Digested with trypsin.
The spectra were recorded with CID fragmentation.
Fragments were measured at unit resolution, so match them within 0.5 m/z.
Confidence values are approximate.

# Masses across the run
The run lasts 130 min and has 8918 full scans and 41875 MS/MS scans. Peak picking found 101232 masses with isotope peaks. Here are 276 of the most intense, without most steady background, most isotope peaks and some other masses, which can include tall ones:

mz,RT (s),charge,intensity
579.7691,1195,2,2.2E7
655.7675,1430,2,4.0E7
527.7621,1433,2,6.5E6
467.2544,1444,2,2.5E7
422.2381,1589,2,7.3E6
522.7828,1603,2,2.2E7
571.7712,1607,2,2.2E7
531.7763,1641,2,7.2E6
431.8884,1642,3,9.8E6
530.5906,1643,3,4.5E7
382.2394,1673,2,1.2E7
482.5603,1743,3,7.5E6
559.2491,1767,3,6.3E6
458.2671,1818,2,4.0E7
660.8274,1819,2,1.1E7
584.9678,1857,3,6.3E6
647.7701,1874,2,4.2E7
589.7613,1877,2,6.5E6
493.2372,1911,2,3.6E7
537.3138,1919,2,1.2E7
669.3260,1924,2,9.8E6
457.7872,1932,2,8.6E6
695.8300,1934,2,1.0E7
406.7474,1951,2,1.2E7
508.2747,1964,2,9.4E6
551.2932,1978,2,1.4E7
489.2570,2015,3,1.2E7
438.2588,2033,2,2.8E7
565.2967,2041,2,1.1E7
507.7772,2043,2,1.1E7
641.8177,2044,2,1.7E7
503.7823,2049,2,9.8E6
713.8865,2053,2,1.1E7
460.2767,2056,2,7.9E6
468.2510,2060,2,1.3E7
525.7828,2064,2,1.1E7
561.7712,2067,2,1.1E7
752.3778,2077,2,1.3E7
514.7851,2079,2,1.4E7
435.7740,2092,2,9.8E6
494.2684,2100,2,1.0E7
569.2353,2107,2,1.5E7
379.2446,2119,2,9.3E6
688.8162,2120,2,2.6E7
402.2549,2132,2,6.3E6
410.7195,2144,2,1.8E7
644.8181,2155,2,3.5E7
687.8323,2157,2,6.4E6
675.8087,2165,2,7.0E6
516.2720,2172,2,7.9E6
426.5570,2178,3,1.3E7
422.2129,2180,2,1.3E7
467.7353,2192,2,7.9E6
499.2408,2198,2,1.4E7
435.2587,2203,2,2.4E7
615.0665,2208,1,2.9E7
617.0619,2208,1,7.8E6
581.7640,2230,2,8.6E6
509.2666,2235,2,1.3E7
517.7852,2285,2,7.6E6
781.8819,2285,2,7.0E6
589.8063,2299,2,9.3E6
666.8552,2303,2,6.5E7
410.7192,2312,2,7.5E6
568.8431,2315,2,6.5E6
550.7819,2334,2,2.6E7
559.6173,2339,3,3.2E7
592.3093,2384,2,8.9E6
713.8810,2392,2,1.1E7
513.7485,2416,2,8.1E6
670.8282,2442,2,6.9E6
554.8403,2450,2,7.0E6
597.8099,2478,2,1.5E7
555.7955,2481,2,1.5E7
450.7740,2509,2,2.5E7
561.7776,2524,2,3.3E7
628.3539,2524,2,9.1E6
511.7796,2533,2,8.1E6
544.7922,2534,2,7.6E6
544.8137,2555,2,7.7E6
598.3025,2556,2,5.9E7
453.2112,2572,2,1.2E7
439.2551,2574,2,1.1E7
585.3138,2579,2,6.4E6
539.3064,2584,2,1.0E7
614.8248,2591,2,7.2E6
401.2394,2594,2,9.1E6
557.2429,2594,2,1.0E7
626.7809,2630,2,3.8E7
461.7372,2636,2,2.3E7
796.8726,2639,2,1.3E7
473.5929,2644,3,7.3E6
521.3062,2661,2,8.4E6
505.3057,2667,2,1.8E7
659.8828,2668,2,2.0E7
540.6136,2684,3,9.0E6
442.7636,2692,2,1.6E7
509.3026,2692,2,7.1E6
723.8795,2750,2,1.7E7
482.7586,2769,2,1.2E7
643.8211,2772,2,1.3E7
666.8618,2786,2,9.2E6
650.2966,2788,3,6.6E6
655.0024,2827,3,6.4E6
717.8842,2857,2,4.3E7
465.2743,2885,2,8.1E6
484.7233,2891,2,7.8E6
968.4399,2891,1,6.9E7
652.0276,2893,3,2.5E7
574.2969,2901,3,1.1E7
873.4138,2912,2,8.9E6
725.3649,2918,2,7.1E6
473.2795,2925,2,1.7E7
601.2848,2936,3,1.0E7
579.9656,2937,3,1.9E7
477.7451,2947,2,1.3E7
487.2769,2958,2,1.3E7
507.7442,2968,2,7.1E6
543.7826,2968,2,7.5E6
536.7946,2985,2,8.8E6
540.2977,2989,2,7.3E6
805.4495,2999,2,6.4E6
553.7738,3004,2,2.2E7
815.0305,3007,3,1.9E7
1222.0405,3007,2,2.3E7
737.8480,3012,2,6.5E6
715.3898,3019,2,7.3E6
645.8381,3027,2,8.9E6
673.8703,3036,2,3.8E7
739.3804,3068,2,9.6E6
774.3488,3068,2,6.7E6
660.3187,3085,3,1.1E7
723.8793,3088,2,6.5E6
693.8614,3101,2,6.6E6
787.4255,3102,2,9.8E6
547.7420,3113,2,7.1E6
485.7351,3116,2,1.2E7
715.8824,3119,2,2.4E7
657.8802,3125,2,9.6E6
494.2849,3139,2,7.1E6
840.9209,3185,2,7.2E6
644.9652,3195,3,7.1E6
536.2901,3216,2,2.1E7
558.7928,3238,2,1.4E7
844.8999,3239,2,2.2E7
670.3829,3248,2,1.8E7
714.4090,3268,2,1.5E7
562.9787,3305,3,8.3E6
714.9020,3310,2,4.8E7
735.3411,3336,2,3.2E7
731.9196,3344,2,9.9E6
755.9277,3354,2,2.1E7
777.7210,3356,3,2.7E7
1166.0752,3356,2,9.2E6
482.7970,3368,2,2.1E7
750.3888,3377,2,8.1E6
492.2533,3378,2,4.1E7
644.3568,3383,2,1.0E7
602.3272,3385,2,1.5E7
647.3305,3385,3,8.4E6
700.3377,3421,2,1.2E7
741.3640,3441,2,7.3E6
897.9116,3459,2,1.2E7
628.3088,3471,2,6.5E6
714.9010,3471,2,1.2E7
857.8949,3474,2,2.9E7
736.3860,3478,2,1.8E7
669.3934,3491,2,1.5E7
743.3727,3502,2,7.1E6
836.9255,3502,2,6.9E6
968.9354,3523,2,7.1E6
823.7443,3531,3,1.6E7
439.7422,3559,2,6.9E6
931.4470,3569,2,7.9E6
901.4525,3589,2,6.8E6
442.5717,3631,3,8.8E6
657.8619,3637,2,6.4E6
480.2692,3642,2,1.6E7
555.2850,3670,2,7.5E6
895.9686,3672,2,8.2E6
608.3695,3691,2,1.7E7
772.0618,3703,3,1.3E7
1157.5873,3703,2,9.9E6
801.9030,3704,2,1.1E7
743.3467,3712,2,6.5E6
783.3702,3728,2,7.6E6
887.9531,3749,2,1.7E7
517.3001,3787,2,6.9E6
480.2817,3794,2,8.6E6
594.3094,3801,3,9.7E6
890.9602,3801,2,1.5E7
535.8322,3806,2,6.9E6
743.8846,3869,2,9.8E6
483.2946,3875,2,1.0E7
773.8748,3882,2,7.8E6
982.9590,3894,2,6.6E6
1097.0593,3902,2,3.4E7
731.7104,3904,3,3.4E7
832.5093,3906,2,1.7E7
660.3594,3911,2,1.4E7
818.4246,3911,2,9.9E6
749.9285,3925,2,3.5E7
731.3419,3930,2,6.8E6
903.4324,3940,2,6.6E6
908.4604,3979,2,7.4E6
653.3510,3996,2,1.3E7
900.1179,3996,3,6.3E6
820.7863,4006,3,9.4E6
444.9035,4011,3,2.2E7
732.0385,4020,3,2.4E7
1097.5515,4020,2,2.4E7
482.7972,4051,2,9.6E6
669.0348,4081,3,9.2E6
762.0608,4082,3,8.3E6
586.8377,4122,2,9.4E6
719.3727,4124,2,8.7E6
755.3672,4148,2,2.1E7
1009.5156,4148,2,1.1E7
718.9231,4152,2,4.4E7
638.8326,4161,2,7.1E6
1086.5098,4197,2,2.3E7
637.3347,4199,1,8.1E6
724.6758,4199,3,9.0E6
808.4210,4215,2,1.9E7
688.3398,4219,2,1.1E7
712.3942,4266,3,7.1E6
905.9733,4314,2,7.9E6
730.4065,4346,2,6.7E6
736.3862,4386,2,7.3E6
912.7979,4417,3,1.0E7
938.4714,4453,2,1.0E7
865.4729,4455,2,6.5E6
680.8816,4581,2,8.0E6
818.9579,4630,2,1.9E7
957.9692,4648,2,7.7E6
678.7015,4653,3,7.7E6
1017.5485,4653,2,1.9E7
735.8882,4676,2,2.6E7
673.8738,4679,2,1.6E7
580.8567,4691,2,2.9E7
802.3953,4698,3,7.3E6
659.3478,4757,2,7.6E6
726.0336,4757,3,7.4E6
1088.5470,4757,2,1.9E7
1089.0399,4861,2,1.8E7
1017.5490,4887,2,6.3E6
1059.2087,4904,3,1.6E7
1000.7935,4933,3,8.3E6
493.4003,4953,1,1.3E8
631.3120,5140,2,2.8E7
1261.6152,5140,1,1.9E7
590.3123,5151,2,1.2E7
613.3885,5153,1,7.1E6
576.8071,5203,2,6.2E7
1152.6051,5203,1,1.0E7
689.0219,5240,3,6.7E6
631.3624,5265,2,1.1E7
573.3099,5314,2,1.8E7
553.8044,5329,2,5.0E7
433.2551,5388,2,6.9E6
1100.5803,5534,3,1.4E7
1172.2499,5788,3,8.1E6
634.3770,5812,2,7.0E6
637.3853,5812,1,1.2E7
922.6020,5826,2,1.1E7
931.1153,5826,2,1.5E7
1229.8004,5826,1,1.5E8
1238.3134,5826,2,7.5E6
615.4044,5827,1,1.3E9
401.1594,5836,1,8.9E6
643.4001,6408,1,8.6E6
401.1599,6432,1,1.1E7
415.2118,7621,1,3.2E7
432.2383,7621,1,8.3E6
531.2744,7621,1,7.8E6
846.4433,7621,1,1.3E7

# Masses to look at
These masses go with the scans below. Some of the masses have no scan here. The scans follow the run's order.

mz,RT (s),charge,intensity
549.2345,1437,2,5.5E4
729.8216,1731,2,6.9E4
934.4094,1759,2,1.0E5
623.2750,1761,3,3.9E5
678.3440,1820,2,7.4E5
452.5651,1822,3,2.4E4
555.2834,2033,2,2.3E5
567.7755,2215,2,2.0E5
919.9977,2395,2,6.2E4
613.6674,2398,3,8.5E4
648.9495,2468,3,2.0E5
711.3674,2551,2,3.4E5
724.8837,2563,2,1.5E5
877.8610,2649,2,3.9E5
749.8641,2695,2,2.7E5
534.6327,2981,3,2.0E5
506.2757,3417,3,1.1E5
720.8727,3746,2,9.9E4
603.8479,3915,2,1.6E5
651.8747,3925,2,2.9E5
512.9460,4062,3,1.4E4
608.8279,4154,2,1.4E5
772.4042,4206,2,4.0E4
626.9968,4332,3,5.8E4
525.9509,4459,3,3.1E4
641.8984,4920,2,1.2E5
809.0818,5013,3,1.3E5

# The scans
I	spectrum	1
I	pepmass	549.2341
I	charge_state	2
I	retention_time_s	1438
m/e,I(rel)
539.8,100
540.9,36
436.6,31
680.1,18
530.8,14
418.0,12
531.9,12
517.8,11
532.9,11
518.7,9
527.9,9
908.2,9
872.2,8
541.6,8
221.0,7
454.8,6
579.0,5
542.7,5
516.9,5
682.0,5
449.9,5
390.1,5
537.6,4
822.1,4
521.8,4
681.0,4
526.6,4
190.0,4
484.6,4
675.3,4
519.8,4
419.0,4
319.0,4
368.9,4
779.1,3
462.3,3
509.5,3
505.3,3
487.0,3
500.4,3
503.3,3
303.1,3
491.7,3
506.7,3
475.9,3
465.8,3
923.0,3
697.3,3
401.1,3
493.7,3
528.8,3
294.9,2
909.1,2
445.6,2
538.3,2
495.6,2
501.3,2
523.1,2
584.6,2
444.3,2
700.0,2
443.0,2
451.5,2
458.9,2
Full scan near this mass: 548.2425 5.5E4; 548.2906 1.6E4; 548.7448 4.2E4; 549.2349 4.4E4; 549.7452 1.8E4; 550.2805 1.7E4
Best match: [+42.0106]-M[+15.9949]EVTEM[+15.9949]QR - firm
Ion assignments:
y2: 303.1
b2: 319.0
b3: 418.0
b3 isotope: 419.0
y3: 449.9
precursor-H2O++: 539.8
y4: 579.0
y5: 680.1
y5 isotope: 681.0
y6: 779.1
y7: 908.2
y7 isotope: 909.1
b7: 923.0

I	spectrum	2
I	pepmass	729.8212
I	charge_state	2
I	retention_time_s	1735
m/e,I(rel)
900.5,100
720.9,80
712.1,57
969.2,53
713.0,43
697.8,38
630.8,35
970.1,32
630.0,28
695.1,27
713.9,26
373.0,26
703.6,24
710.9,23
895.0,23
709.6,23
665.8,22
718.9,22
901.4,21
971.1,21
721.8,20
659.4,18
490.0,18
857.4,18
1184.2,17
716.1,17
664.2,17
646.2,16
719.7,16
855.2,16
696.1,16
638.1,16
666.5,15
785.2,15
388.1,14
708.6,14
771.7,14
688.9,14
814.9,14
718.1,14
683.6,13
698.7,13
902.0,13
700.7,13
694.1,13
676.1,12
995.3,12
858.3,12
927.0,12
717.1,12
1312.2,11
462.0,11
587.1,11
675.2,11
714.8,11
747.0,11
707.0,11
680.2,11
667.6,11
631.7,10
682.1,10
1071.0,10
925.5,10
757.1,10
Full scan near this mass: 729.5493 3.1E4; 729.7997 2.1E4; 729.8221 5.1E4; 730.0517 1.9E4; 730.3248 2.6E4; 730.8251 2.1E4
Best match: AGM[+15.9949]DVNC[+57.0215]GSYLQK - firm
Ion assignments:
b4-H2O: 373.0
y3: 388.1
a5: 462.0
b5: 490.0
y5: 638.1
y11++: 665.8
y12++: 694.1
y6: 695.1
y6 isotope: 696.1
precursor-H2O++: 720.9
b7-NH3: 747.0
y7: 855.2
y8: 969.2
y8 isotope: 970.1
b11: 1184.2

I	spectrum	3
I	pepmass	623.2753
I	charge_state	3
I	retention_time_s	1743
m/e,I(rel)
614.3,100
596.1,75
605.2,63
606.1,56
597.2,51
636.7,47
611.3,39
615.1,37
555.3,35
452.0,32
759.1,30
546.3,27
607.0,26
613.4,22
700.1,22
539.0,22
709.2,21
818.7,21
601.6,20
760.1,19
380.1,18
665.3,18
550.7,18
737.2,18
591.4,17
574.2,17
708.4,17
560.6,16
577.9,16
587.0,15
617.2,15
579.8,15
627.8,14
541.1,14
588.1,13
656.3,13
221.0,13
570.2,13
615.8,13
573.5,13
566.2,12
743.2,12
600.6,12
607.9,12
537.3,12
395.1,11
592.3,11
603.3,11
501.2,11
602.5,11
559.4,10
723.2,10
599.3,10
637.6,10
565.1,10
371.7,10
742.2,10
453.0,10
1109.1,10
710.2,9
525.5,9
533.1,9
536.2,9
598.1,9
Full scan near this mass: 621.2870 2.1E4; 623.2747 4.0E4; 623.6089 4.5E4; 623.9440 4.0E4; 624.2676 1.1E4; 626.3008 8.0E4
Best match: KNEYGTAESEYGSGYGR - firm
Ion assignments:
y7++: 380.1
y3: 395.1
y4: 452.0
y4 isotope: 453.0
y5: 539.0
b10++: 555.3
y6: 596.1
precursor-H2O+++: 617.2
b11-H2O++: 627.8
b11++: 636.7
b12-H2O++: 656.3
b12++ or a6: 665.3
b14++: 737.2
y7: 759.1
y7 isotope: 760.1
b15++: 818.7
b10: 1109.1

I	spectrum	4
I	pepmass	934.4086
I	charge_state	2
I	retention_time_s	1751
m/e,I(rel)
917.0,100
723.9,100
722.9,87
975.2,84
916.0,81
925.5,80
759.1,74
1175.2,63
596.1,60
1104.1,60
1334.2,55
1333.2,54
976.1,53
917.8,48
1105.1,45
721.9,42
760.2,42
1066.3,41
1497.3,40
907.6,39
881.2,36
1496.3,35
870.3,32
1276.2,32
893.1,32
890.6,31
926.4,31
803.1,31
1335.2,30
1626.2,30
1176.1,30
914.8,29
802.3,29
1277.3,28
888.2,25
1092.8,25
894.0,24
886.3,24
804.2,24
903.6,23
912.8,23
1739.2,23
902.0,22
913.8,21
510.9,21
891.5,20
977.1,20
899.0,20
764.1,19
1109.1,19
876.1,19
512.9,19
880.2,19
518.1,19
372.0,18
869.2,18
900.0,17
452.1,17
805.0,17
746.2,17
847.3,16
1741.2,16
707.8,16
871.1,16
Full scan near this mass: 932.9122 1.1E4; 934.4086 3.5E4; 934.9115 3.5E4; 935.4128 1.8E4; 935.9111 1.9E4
Same neutral mass as scan 3, in a different charge state and at about the same time. Shared peaks include scan 3's b10, y4, y6 and y7.
Best match: KNEYGTAESEYGSGYGR - firm
Ion assignments:
b3: 372.0
y4: 452.1
b4-NH3: 518.1
y6: 596.1
b7-H2O: 746.2
y7: 759.1
y7 isotope: 760.2
b7: 764.1
b16++: 847.3
y16++: 870.3
b8-NH3: 876.1
y8: 888.2
b8: 893.1
precursor-H2O++: 925.5
y9: 975.2
y9 isotope: 976.1
y10: 1104.1
y10 isotope: 1105.1
b10: 1109.1
y11: 1175.2
y11 isotope: 1176.1
y12: 1276.2
y12 isotope: 1277.3
y13: 1333.2
y13 isotope: 1334.2
y14: 1496.3
y14 isotope: 1497.3
y16: 1739.2

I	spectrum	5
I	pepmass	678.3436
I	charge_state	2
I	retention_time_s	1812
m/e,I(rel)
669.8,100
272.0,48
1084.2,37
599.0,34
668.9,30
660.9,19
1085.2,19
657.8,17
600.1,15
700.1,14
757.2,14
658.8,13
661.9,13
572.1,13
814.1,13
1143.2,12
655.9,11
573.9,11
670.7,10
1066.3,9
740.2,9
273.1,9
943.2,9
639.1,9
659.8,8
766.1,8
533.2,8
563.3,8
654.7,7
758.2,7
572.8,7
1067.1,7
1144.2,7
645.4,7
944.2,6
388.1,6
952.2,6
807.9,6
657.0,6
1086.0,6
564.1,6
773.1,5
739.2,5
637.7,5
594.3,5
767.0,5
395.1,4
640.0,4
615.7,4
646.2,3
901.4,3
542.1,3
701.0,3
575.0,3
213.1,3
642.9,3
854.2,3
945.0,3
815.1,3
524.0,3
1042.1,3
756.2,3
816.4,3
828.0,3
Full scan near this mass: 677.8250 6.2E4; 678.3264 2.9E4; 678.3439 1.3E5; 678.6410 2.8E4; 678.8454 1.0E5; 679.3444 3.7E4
Best match: IVTVENTPDDPR - good
Ion assignments:
b2: 213.1
y2: 272.0
b4-H2O: 395.1
b5-H2O: 524.0
b5: 542.1
y10++: 572.1
y5: 599.0
y5 isotope: 600.1
b6-NH3: 639.1
b6-NH3 isotope: 640.0
b6: 655.9
b6 isotope: 657.0
precursor-H2O++: 668.9
y6: 700.1
y6 isotope: 701.0
b7-H2O: 739.2
b7-NH3: 740.2
b7: 757.2
b7 isotope: 758.2
y7: 814.1
y7 isotope: 815.1
b8: 854.2
y8: 943.2
y8 isotope: 944.2
b9-NH3: 952.2
y9: 1042.1
b10-H2O: 1066.3
b10: 1084.2
b10 isotope: 1085.2
y10: 1143.2
y10 isotope: 1144.2

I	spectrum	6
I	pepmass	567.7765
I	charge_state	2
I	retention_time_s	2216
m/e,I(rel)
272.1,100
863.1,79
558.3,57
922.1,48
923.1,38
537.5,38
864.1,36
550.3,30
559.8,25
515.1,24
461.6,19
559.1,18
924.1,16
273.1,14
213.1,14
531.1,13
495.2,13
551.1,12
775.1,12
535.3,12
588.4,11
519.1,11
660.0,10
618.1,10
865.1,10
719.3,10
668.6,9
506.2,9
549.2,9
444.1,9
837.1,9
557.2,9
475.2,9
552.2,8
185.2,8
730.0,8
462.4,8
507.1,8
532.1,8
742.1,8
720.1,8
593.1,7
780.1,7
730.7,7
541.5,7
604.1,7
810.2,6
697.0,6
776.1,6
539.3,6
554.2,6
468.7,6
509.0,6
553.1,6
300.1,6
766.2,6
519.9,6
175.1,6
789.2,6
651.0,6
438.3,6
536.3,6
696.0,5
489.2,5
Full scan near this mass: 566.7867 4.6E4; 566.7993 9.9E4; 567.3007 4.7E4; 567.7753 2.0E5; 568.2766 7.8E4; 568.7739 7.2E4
Best match: VLFDESGDPR - firm
Ion assignments:
y1: 175.1
a2: 185.2
b2: 213.1
y2: 272.1
y4: 444.1
y8++: 461.6
b4: 475.2
y5: 531.1
precursor-H2O++: 558.3
b5: 604.1
y6: 660.0
b7-H2O: 730.0
y7: 775.1
y7 isotope: 776.1
b8: 863.1
b8 isotope: 864.1
y8: 922.1

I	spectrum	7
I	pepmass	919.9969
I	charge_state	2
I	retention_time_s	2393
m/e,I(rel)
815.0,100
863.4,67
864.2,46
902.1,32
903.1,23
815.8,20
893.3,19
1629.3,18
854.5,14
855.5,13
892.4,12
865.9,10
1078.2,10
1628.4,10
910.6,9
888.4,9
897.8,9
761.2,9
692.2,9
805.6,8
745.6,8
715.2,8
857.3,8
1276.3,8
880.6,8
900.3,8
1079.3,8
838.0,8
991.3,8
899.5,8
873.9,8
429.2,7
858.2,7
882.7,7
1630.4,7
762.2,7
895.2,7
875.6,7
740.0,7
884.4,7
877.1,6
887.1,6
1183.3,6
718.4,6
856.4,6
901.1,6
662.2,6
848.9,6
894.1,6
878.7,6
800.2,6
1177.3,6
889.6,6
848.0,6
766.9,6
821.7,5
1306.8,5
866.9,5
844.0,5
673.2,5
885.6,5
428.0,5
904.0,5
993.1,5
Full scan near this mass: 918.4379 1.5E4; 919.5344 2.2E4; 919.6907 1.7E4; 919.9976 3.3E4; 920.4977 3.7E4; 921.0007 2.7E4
Best match: IPPPSAVVSGPTATTAASSK - good
Ion assignments:
b7: 662.2
b8: 761.2
y18-H2O++: 805.6
y18++: 815.0
b9: 848.0
y19++: 863.4
b10-H2O: 887.1
precursor-H2O++: 910.6
y11: 991.3
y12: 1078.2
y12 isotope: 1079.3
y13: 1177.3
y14: 1276.3
y18: 1628.4

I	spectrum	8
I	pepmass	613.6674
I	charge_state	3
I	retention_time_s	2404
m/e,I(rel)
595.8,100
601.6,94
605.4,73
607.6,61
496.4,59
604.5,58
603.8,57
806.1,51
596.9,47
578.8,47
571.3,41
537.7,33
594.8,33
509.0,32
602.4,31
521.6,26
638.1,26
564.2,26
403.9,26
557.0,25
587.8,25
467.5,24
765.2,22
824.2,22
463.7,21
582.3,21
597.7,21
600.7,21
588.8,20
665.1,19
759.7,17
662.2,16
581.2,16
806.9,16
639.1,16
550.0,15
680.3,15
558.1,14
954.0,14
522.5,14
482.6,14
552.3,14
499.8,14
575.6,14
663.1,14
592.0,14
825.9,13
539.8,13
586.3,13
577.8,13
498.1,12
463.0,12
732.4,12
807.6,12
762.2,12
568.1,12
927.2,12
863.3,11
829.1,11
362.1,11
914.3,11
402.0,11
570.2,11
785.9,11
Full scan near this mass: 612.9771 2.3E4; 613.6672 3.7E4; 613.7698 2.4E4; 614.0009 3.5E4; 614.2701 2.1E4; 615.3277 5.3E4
Best match: IPPPSAVVSGPTATTAASSK - good
Ion assignments:
y11++: 496.4
y12++: 539.8
b12++: 552.3
y6: 564.2
b13-H2O++: 578.8
b13++: 587.8

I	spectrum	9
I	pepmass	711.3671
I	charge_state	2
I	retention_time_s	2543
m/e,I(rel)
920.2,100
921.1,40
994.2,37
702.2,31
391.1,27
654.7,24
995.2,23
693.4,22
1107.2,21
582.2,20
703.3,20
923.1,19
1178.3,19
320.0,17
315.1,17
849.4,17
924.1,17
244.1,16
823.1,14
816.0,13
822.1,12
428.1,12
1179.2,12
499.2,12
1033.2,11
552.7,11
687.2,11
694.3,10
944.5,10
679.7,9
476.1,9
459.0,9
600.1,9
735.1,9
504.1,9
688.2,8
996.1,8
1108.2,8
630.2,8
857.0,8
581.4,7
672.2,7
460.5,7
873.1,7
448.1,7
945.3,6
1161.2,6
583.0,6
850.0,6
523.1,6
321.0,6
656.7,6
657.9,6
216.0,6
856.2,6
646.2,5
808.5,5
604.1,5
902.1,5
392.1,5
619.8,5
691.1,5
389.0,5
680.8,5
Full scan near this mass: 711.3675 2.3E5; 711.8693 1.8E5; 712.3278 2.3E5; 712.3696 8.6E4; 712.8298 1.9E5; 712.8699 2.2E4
Best match: TNVIATSDATGFPK - firm
Ion assignments:
b2: 216.0
y2: 244.1
b3: 315.1
y3: 391.1
y3 isotope: 392.1
b4: 428.1
y4: 448.1
b5: 499.2
b6-H2O: 582.2
b6: 600.1
b7: 687.2
precursor-H2O++: 702.2
y7: 735.1
y8: 822.1
b9-NH3: 856.2
b9: 873.1
y9: 923.1
y10: 994.2
y10 isotope: 995.2
y11: 1107.2
y11 isotope: 1108.2
b12-NH3: 1161.2
b12: 1178.3
b12 isotope: 1179.2

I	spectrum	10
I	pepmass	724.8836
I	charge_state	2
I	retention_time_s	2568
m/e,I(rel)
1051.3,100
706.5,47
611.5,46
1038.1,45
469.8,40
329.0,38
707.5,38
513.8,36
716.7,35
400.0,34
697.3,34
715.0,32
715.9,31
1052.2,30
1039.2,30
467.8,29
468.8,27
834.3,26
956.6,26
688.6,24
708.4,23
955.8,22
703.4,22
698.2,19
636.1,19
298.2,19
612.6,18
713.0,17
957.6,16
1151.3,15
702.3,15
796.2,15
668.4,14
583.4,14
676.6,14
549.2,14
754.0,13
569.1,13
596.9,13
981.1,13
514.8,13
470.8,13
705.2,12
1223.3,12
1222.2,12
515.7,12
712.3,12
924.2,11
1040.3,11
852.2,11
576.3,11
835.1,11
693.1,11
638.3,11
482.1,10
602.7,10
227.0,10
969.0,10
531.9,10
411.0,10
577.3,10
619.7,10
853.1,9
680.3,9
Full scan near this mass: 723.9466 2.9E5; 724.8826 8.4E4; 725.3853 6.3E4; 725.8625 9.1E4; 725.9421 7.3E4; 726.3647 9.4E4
Best match: ILAIGEESSSSSLR - firm
Ion assignments:
b2: 227.0
b3: 298.2
b4: 411.0
y5: 549.2
a6: 569.1
y11++: 576.3
y12++: 611.5
y6: 636.1
y13++: 668.4
y7-H2O: 705.2
precursor-NH3++: 716.7
y8-H2O: 834.3
y8-H2O isotope: 835.1
y8: 852.2
y9: 981.1
y10: 1038.1
y10 isotope: 1039.2
y11: 1151.3

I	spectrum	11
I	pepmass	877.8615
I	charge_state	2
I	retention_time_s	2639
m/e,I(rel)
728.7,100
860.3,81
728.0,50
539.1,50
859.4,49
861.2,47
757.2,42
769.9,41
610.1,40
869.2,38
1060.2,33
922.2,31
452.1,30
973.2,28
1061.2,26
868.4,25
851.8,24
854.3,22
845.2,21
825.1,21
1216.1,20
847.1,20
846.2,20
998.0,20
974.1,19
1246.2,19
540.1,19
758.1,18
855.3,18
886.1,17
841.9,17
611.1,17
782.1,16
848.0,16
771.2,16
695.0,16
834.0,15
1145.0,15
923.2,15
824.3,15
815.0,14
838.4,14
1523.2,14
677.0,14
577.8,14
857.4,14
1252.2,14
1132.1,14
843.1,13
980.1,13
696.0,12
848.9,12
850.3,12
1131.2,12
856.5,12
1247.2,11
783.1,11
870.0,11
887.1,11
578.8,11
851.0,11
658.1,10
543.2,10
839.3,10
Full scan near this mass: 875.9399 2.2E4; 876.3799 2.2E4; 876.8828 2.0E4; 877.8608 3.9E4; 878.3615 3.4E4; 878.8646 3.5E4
Best match: SEYEDASSEFASGYGR - firm
Ion assignments:
y4: 452.1
y5: 539.1
y5 isotope: 540.1
y6: 610.1
y6 isotope: 611.1
b6-H2O: 677.0
b6: 695.0
y7: 757.2
y7 isotope: 758.1
y14++: 769.9
b7: 782.1
y8: 886.1
y8 isotope: 887.1
y9: 973.2
y9 isotope: 974.1
b9-H2O: 980.1
y10: 1060.2
y10 isotope: 1061.2
y11: 1131.2

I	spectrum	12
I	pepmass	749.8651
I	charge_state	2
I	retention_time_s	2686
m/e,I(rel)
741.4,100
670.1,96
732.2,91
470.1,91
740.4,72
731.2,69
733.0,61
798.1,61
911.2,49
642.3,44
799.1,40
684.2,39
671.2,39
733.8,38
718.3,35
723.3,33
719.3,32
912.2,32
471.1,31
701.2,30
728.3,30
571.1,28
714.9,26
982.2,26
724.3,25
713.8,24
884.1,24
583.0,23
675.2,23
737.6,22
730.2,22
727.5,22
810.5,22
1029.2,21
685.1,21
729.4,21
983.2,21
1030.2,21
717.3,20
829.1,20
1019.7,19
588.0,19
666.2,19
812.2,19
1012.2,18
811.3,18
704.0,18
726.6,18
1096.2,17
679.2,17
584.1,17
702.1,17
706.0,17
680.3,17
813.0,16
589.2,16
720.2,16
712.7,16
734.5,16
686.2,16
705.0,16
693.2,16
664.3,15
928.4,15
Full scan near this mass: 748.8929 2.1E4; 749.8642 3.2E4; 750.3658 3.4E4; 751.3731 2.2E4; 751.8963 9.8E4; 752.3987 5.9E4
Best match: LSDSNALQSIC[+57.0215]YK - firm
Ion assignments:
y3: 470.1
y3 isotope: 471.1
b6-NH3: 571.1
y4: 583.0
b6: 588.0
y5: 670.1
y5 isotope: 671.2
y12++: 693.2
b7: 701.2
b7 isotope: 702.1
precursor-H2O++: 740.4
y6: 798.1
y6 isotope: 799.1
b8-NH3: 812.2
b8: 829.1
y7: 911.2
y7 isotope: 912.2
y8: 982.2
b10: 1029.2
y9: 1096.2

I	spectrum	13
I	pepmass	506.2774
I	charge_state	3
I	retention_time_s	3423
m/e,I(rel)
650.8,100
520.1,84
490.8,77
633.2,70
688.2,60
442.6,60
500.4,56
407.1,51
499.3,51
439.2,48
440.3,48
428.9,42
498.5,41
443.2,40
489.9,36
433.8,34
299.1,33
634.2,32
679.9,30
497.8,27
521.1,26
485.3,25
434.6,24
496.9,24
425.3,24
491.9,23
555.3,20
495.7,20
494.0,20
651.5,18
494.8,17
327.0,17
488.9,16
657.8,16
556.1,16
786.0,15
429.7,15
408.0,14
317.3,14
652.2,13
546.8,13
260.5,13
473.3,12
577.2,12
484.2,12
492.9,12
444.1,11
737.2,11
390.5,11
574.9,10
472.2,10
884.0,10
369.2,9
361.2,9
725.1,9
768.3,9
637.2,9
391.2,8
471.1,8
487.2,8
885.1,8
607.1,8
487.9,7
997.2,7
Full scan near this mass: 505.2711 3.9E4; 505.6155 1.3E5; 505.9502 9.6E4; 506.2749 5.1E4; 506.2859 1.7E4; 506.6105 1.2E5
Best match: YLSRLSM[+15.9949]QYVIK - tentative; or GTLHVNDFIIPYK - speculative
The evidence is split between these peptides.
Ion assignments (best match):
b4++: 260.5
b5++: 317.3
b7-H2O++: 425.3
y7++: 442.6
b8++: 498.5
y8++: 499.3
precursor-H2O+++: 500.4
b4: 520.1
b4 isotope: 521.1
y9++: 577.2
b5: 633.2
b5 isotope: 634.2
y8: 997.2

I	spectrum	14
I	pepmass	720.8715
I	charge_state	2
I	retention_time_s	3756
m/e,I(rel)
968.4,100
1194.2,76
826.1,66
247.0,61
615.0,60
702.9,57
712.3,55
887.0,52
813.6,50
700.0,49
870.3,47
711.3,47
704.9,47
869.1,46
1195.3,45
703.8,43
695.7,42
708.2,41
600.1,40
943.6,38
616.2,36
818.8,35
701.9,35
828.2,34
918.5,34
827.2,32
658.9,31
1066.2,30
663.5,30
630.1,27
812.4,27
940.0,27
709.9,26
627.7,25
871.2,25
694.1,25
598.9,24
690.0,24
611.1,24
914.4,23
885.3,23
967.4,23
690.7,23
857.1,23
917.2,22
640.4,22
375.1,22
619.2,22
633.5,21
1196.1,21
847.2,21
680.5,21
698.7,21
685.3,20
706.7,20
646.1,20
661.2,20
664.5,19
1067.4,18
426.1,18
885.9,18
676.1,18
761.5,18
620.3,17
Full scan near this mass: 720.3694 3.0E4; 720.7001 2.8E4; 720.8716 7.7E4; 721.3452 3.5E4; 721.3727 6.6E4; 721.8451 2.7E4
Best match: no reliable match

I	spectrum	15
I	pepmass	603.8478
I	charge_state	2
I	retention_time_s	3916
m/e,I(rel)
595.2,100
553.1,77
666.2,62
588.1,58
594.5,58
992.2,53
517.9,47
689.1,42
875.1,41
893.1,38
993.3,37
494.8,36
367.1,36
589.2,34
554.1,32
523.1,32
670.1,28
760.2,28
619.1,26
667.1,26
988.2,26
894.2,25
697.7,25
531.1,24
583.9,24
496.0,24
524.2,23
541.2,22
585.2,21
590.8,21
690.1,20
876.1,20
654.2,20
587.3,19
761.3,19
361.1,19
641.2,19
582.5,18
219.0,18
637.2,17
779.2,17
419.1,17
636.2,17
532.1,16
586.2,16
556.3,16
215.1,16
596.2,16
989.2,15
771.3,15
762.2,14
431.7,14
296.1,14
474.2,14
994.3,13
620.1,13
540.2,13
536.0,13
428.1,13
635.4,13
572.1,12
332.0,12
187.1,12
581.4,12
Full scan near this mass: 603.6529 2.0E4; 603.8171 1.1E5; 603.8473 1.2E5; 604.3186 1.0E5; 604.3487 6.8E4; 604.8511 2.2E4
Best match: ITVNLIWYGK - fair; or LTVNLIWYGK - speculative
Leucine and isoleucine cannot be told apart here.
Ion assignments (best match):
a2 or y2-NH3: 187.1
b2: 215.1
b3-H2O: 296.1
y3: 367.1
b4: 428.1
b5-H2O: 523.1
b5: 541.2
y4: 553.1
y4 isotope: 554.1
precursor-H2O++: 594.5
b6-H2O: 636.2
b6-NH3: 637.2
b6: 654.2
y5: 666.2
y5 isotope: 667.1
y6: 779.2
y7: 893.1
y7 isotope: 894.2
y8: 992.2
y8 isotope: 993.3

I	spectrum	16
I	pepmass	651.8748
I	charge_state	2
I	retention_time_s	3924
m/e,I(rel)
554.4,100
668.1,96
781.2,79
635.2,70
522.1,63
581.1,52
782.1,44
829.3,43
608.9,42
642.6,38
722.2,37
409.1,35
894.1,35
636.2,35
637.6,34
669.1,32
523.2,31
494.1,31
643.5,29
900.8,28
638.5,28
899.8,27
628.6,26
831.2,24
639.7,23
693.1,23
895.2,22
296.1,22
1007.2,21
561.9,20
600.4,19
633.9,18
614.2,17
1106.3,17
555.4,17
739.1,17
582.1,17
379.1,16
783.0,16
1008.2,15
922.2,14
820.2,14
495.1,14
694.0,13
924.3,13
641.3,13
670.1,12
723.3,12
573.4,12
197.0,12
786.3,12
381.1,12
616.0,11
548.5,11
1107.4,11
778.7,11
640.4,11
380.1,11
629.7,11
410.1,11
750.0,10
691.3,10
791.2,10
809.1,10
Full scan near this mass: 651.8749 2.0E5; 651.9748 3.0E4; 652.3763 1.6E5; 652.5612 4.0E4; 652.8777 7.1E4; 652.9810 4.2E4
Best match: PVVILISSDGFR - tentative; or PVVLLISSDGFR - tentative
Leucine and isoleucine cannot be told apart here.
Ion assignments (best match):
b2: 197.0
b3: 296.1
y3: 379.1
a4: 381.1
b4: 409.1
b4 isotope: 410.1
y4: 494.1
y4 isotope: 495.1
b5: 522.1
y5: 581.1
y5 isotope: 582.1
b6: 635.2
b6 isotope: 636.2
precursor-H2O++: 642.6
y6: 668.1
y6 isotope: 669.1
b7: 722.2
b7 isotope: 723.3
y7: 781.2
y7 isotope: 782.1
b8-H2O: 791.2
y8: 894.1
y8 isotope: 895.2
b9: 924.3
y10: 1106.3
y10 isotope: 1107.4

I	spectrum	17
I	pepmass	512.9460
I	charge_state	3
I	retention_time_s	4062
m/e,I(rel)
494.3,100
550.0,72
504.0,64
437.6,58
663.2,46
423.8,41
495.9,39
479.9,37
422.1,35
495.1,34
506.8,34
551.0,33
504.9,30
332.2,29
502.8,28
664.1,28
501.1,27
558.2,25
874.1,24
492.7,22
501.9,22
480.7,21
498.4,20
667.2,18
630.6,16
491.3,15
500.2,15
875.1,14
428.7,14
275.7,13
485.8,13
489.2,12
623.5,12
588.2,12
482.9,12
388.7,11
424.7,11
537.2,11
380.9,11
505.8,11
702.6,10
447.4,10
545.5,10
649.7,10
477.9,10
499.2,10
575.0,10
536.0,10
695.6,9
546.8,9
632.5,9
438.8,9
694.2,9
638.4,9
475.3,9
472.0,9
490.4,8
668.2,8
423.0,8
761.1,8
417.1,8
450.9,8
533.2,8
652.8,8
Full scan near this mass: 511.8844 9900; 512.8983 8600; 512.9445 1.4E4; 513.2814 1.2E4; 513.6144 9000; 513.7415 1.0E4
Best match: FEHLSFLIQFAGK - firm
Ion assignments:
y6++: 332.2
y7++: 388.7
y4: 422.1
y4 isotope: 423.0
b7++: 437.6
b8++: 494.3
precursor-H2O+++: 506.8
y5-NH3: 533.2
y5: 550.0
y5 isotope: 551.0
b9++: 558.2
y11++: 630.6
y6: 663.2
b11++: 667.2
y12++ or b12++: 695.6
b6: 761.1

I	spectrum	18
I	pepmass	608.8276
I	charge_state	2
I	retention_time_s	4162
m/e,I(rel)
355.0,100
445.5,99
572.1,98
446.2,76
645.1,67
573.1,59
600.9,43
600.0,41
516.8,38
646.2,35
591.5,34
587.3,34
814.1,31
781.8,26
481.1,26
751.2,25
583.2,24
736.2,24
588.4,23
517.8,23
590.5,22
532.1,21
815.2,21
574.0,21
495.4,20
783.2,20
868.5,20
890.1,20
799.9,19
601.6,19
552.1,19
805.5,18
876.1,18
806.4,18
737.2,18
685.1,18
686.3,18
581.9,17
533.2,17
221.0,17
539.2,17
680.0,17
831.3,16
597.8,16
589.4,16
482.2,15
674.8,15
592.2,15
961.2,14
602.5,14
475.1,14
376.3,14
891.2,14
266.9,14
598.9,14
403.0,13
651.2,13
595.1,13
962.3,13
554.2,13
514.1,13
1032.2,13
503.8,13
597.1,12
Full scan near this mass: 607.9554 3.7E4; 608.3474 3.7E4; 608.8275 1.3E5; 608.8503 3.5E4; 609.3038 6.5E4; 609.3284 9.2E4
Best match: ALAFELPGGWR - firm
Ion assignments:
b4: 403.0
y4: 475.1
y8++: 481.1
b5-H2O: 514.1
y9++: 516.8
b5: 532.1
y5: 572.1
precursor-H2O++: 600.0
b6: 645.1
b6 isotope: 646.2
y6: 685.1
y7: 814.1
y7 isotope: 815.2
y8: 961.2
y9: 1032.2

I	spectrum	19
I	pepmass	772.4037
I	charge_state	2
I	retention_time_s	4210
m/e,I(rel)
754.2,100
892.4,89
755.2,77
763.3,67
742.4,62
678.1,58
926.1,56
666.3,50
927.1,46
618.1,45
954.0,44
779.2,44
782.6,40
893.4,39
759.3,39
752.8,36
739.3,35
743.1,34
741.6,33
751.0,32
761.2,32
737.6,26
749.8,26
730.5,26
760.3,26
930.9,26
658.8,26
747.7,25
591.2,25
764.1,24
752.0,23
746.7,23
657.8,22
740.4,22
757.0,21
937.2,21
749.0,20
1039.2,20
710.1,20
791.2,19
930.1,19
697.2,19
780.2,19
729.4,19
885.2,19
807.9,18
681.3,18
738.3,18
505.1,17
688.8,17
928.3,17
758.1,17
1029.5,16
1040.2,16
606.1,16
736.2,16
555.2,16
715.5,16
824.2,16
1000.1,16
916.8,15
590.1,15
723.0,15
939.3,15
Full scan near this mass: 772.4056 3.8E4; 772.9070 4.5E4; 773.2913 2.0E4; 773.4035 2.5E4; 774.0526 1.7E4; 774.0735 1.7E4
Best match: LVYELFTSDLTSR - firm
Ion assignments:
b4: 505.1
a5: 590.1
y5: 591.2
b5: 618.1
y11++: 666.3
y6: 678.1
precursor-H2O++: 763.3
y7: 779.2
y7 isotope: 780.2
y8: 926.1
y9: 1039.2
y9 isotope: 1040.2

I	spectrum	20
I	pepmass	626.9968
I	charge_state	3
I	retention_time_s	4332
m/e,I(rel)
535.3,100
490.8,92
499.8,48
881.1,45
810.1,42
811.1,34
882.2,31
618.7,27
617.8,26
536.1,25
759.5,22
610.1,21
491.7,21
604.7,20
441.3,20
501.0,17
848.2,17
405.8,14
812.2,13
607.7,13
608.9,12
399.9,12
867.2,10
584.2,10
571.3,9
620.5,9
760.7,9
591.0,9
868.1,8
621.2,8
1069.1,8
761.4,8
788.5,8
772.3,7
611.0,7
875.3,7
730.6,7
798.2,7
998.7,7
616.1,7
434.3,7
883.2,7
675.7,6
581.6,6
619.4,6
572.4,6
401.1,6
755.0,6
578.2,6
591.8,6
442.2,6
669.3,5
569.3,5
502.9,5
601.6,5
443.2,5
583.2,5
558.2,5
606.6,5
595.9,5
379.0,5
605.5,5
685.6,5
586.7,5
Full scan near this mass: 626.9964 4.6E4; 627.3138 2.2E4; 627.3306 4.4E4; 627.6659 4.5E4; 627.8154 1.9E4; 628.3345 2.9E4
Best match: PAPAYAVAGSIAPYFVER - good
Ion assignments:
b9++: 399.9
y7++: 441.3
b11-H2O++: 490.8
b11++ or b5: 499.8
b12++: 535.3
b13++: 584.2
b16++: 788.5
b9: 798.2
y6: 810.1
b10-H2O: 867.2
y7: 881.1
y7 isotope: 882.2

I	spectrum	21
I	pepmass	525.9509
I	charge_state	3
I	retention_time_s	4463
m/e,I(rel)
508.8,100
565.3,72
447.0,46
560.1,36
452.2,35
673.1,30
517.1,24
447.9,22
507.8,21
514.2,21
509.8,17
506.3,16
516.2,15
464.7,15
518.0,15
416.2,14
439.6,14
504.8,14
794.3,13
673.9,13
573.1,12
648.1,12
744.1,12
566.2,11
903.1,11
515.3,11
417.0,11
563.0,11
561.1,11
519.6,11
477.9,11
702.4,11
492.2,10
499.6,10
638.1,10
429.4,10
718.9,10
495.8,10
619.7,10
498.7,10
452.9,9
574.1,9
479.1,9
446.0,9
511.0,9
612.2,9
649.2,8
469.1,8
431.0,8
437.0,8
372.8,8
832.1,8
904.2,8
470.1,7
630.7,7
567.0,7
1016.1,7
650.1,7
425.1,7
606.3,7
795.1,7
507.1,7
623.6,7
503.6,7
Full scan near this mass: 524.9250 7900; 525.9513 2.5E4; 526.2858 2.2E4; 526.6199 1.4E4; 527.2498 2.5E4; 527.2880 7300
Best match: GDQYAIALALLDQGK - firm
Ion assignments:
y7++: 372.8
b4-H2O: 446.0
y4: 447.0
b9++: 452.2
y9++: 464.7
b10++: 508.8
b5-H2O: 517.1
y5: 560.1
y5 isotope: 561.1
b11++: 565.3
y12++: 638.1
b6: 648.1
y6: 673.1
y6 isotope: 673.9
y13++: 702.4
y7: 744.1
b8: 832.1
b9: 903.1
b9 isotope: 904.2

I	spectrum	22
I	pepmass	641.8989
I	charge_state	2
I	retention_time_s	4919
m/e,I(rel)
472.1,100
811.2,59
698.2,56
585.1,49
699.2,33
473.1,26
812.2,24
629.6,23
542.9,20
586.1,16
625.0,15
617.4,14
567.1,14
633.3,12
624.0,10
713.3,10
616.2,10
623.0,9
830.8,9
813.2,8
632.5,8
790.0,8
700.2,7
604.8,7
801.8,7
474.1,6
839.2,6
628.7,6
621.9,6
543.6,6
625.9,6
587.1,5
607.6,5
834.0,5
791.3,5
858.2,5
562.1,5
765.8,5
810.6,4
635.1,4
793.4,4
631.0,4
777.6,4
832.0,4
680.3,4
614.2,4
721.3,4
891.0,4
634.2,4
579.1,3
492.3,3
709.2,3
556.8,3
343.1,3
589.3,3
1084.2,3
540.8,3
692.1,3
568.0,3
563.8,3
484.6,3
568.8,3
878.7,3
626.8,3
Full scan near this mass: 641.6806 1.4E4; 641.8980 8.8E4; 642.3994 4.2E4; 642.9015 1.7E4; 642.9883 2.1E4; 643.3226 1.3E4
Best match: VVWSLLLPSLR - good
Ion assignments:
y4 or b4: 472.1
y9++: 542.9
b5-H2O or y5-H2O: 567.1
y5: 585.1
y5 isotope: 586.1
precursor-H2O++: 632.5
y6: 698.2
y6 isotope: 699.2
y7 or b7: 811.2

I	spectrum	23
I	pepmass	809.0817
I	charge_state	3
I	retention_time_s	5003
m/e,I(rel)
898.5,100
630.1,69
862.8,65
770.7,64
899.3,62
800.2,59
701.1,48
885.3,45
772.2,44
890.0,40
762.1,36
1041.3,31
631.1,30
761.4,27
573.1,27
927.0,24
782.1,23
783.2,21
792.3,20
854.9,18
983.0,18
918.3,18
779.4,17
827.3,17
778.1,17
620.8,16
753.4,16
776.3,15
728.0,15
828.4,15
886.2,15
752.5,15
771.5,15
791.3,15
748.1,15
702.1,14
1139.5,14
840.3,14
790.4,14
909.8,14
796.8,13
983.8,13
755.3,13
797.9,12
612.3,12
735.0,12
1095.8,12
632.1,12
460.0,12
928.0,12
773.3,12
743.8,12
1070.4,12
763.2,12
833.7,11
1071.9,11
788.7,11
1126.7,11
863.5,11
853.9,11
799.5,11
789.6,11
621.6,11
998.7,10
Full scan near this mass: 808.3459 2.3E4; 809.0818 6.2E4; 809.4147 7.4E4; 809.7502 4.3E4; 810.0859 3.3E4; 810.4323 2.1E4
Best match: SFDGC[+57.0215]ANPHLGLASIIAAGIDGLR - good
Ion assignments:
y4: 460.0
y5: 573.1
y6: 630.1
y6 isotope: 631.1
y7: 701.1
y7 isotope: 702.1
b7-NH3: 735.0
b15++: 770.7
y8: 772.2
y8 isotope: 773.3
y16++: 788.7
b16++: 827.3
b17++: 862.8
y9: 885.3
y9 isotope: 886.2
b18++: 898.5
b19++: 927.0
b20++: 983.8
b21++: 1041.3
y22++: 1095.8

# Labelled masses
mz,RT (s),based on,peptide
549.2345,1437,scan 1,[+42.0106]-M[+15.9949]EVTEM[+15.9949]QR
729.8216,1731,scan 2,AGM[+15.9949]DVNC[+57.0215]GSYLQK
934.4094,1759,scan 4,KNEYGTAESEYGSGYGR
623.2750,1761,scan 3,KNEYGTAESEYGSGYGR
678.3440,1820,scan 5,IVTVENTPDDPR
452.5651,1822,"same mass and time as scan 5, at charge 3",IVTVENTPDDPR
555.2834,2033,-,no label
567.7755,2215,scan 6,VLFDESGDPR
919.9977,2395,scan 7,IPPPSAVVSGPTATTAASSK
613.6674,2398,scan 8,IPPPSAVVSGPTATTAASSK
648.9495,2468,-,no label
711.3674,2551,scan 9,TNVIATSDATGFPK
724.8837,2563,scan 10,ILAIGEESSSSSLR
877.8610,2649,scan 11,SEYEDASSEFASGYGR
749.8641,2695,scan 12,LSDSNALQSIC[+57.0215]YK
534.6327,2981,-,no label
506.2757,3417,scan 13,YLSRLSM[+15.9949]QYVIK (only a guess)
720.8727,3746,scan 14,no label
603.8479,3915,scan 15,ITVNLIWYGK (I or L uncertain)
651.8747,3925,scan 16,PVVILISSDGFR (I or L uncertain)
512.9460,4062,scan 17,FEHLSFLIQFAGK
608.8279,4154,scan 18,ALAFELPGGWR
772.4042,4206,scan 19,LVYELFTSDLTSR
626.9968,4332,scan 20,PAPAYAVAGSIAPYFVER
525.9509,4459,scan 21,GDQYAIALALLDQGK
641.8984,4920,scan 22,VVWSLLLPSLR
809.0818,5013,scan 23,SFDGC[+57.0215]ANPHLGLASIIAAGIDGLR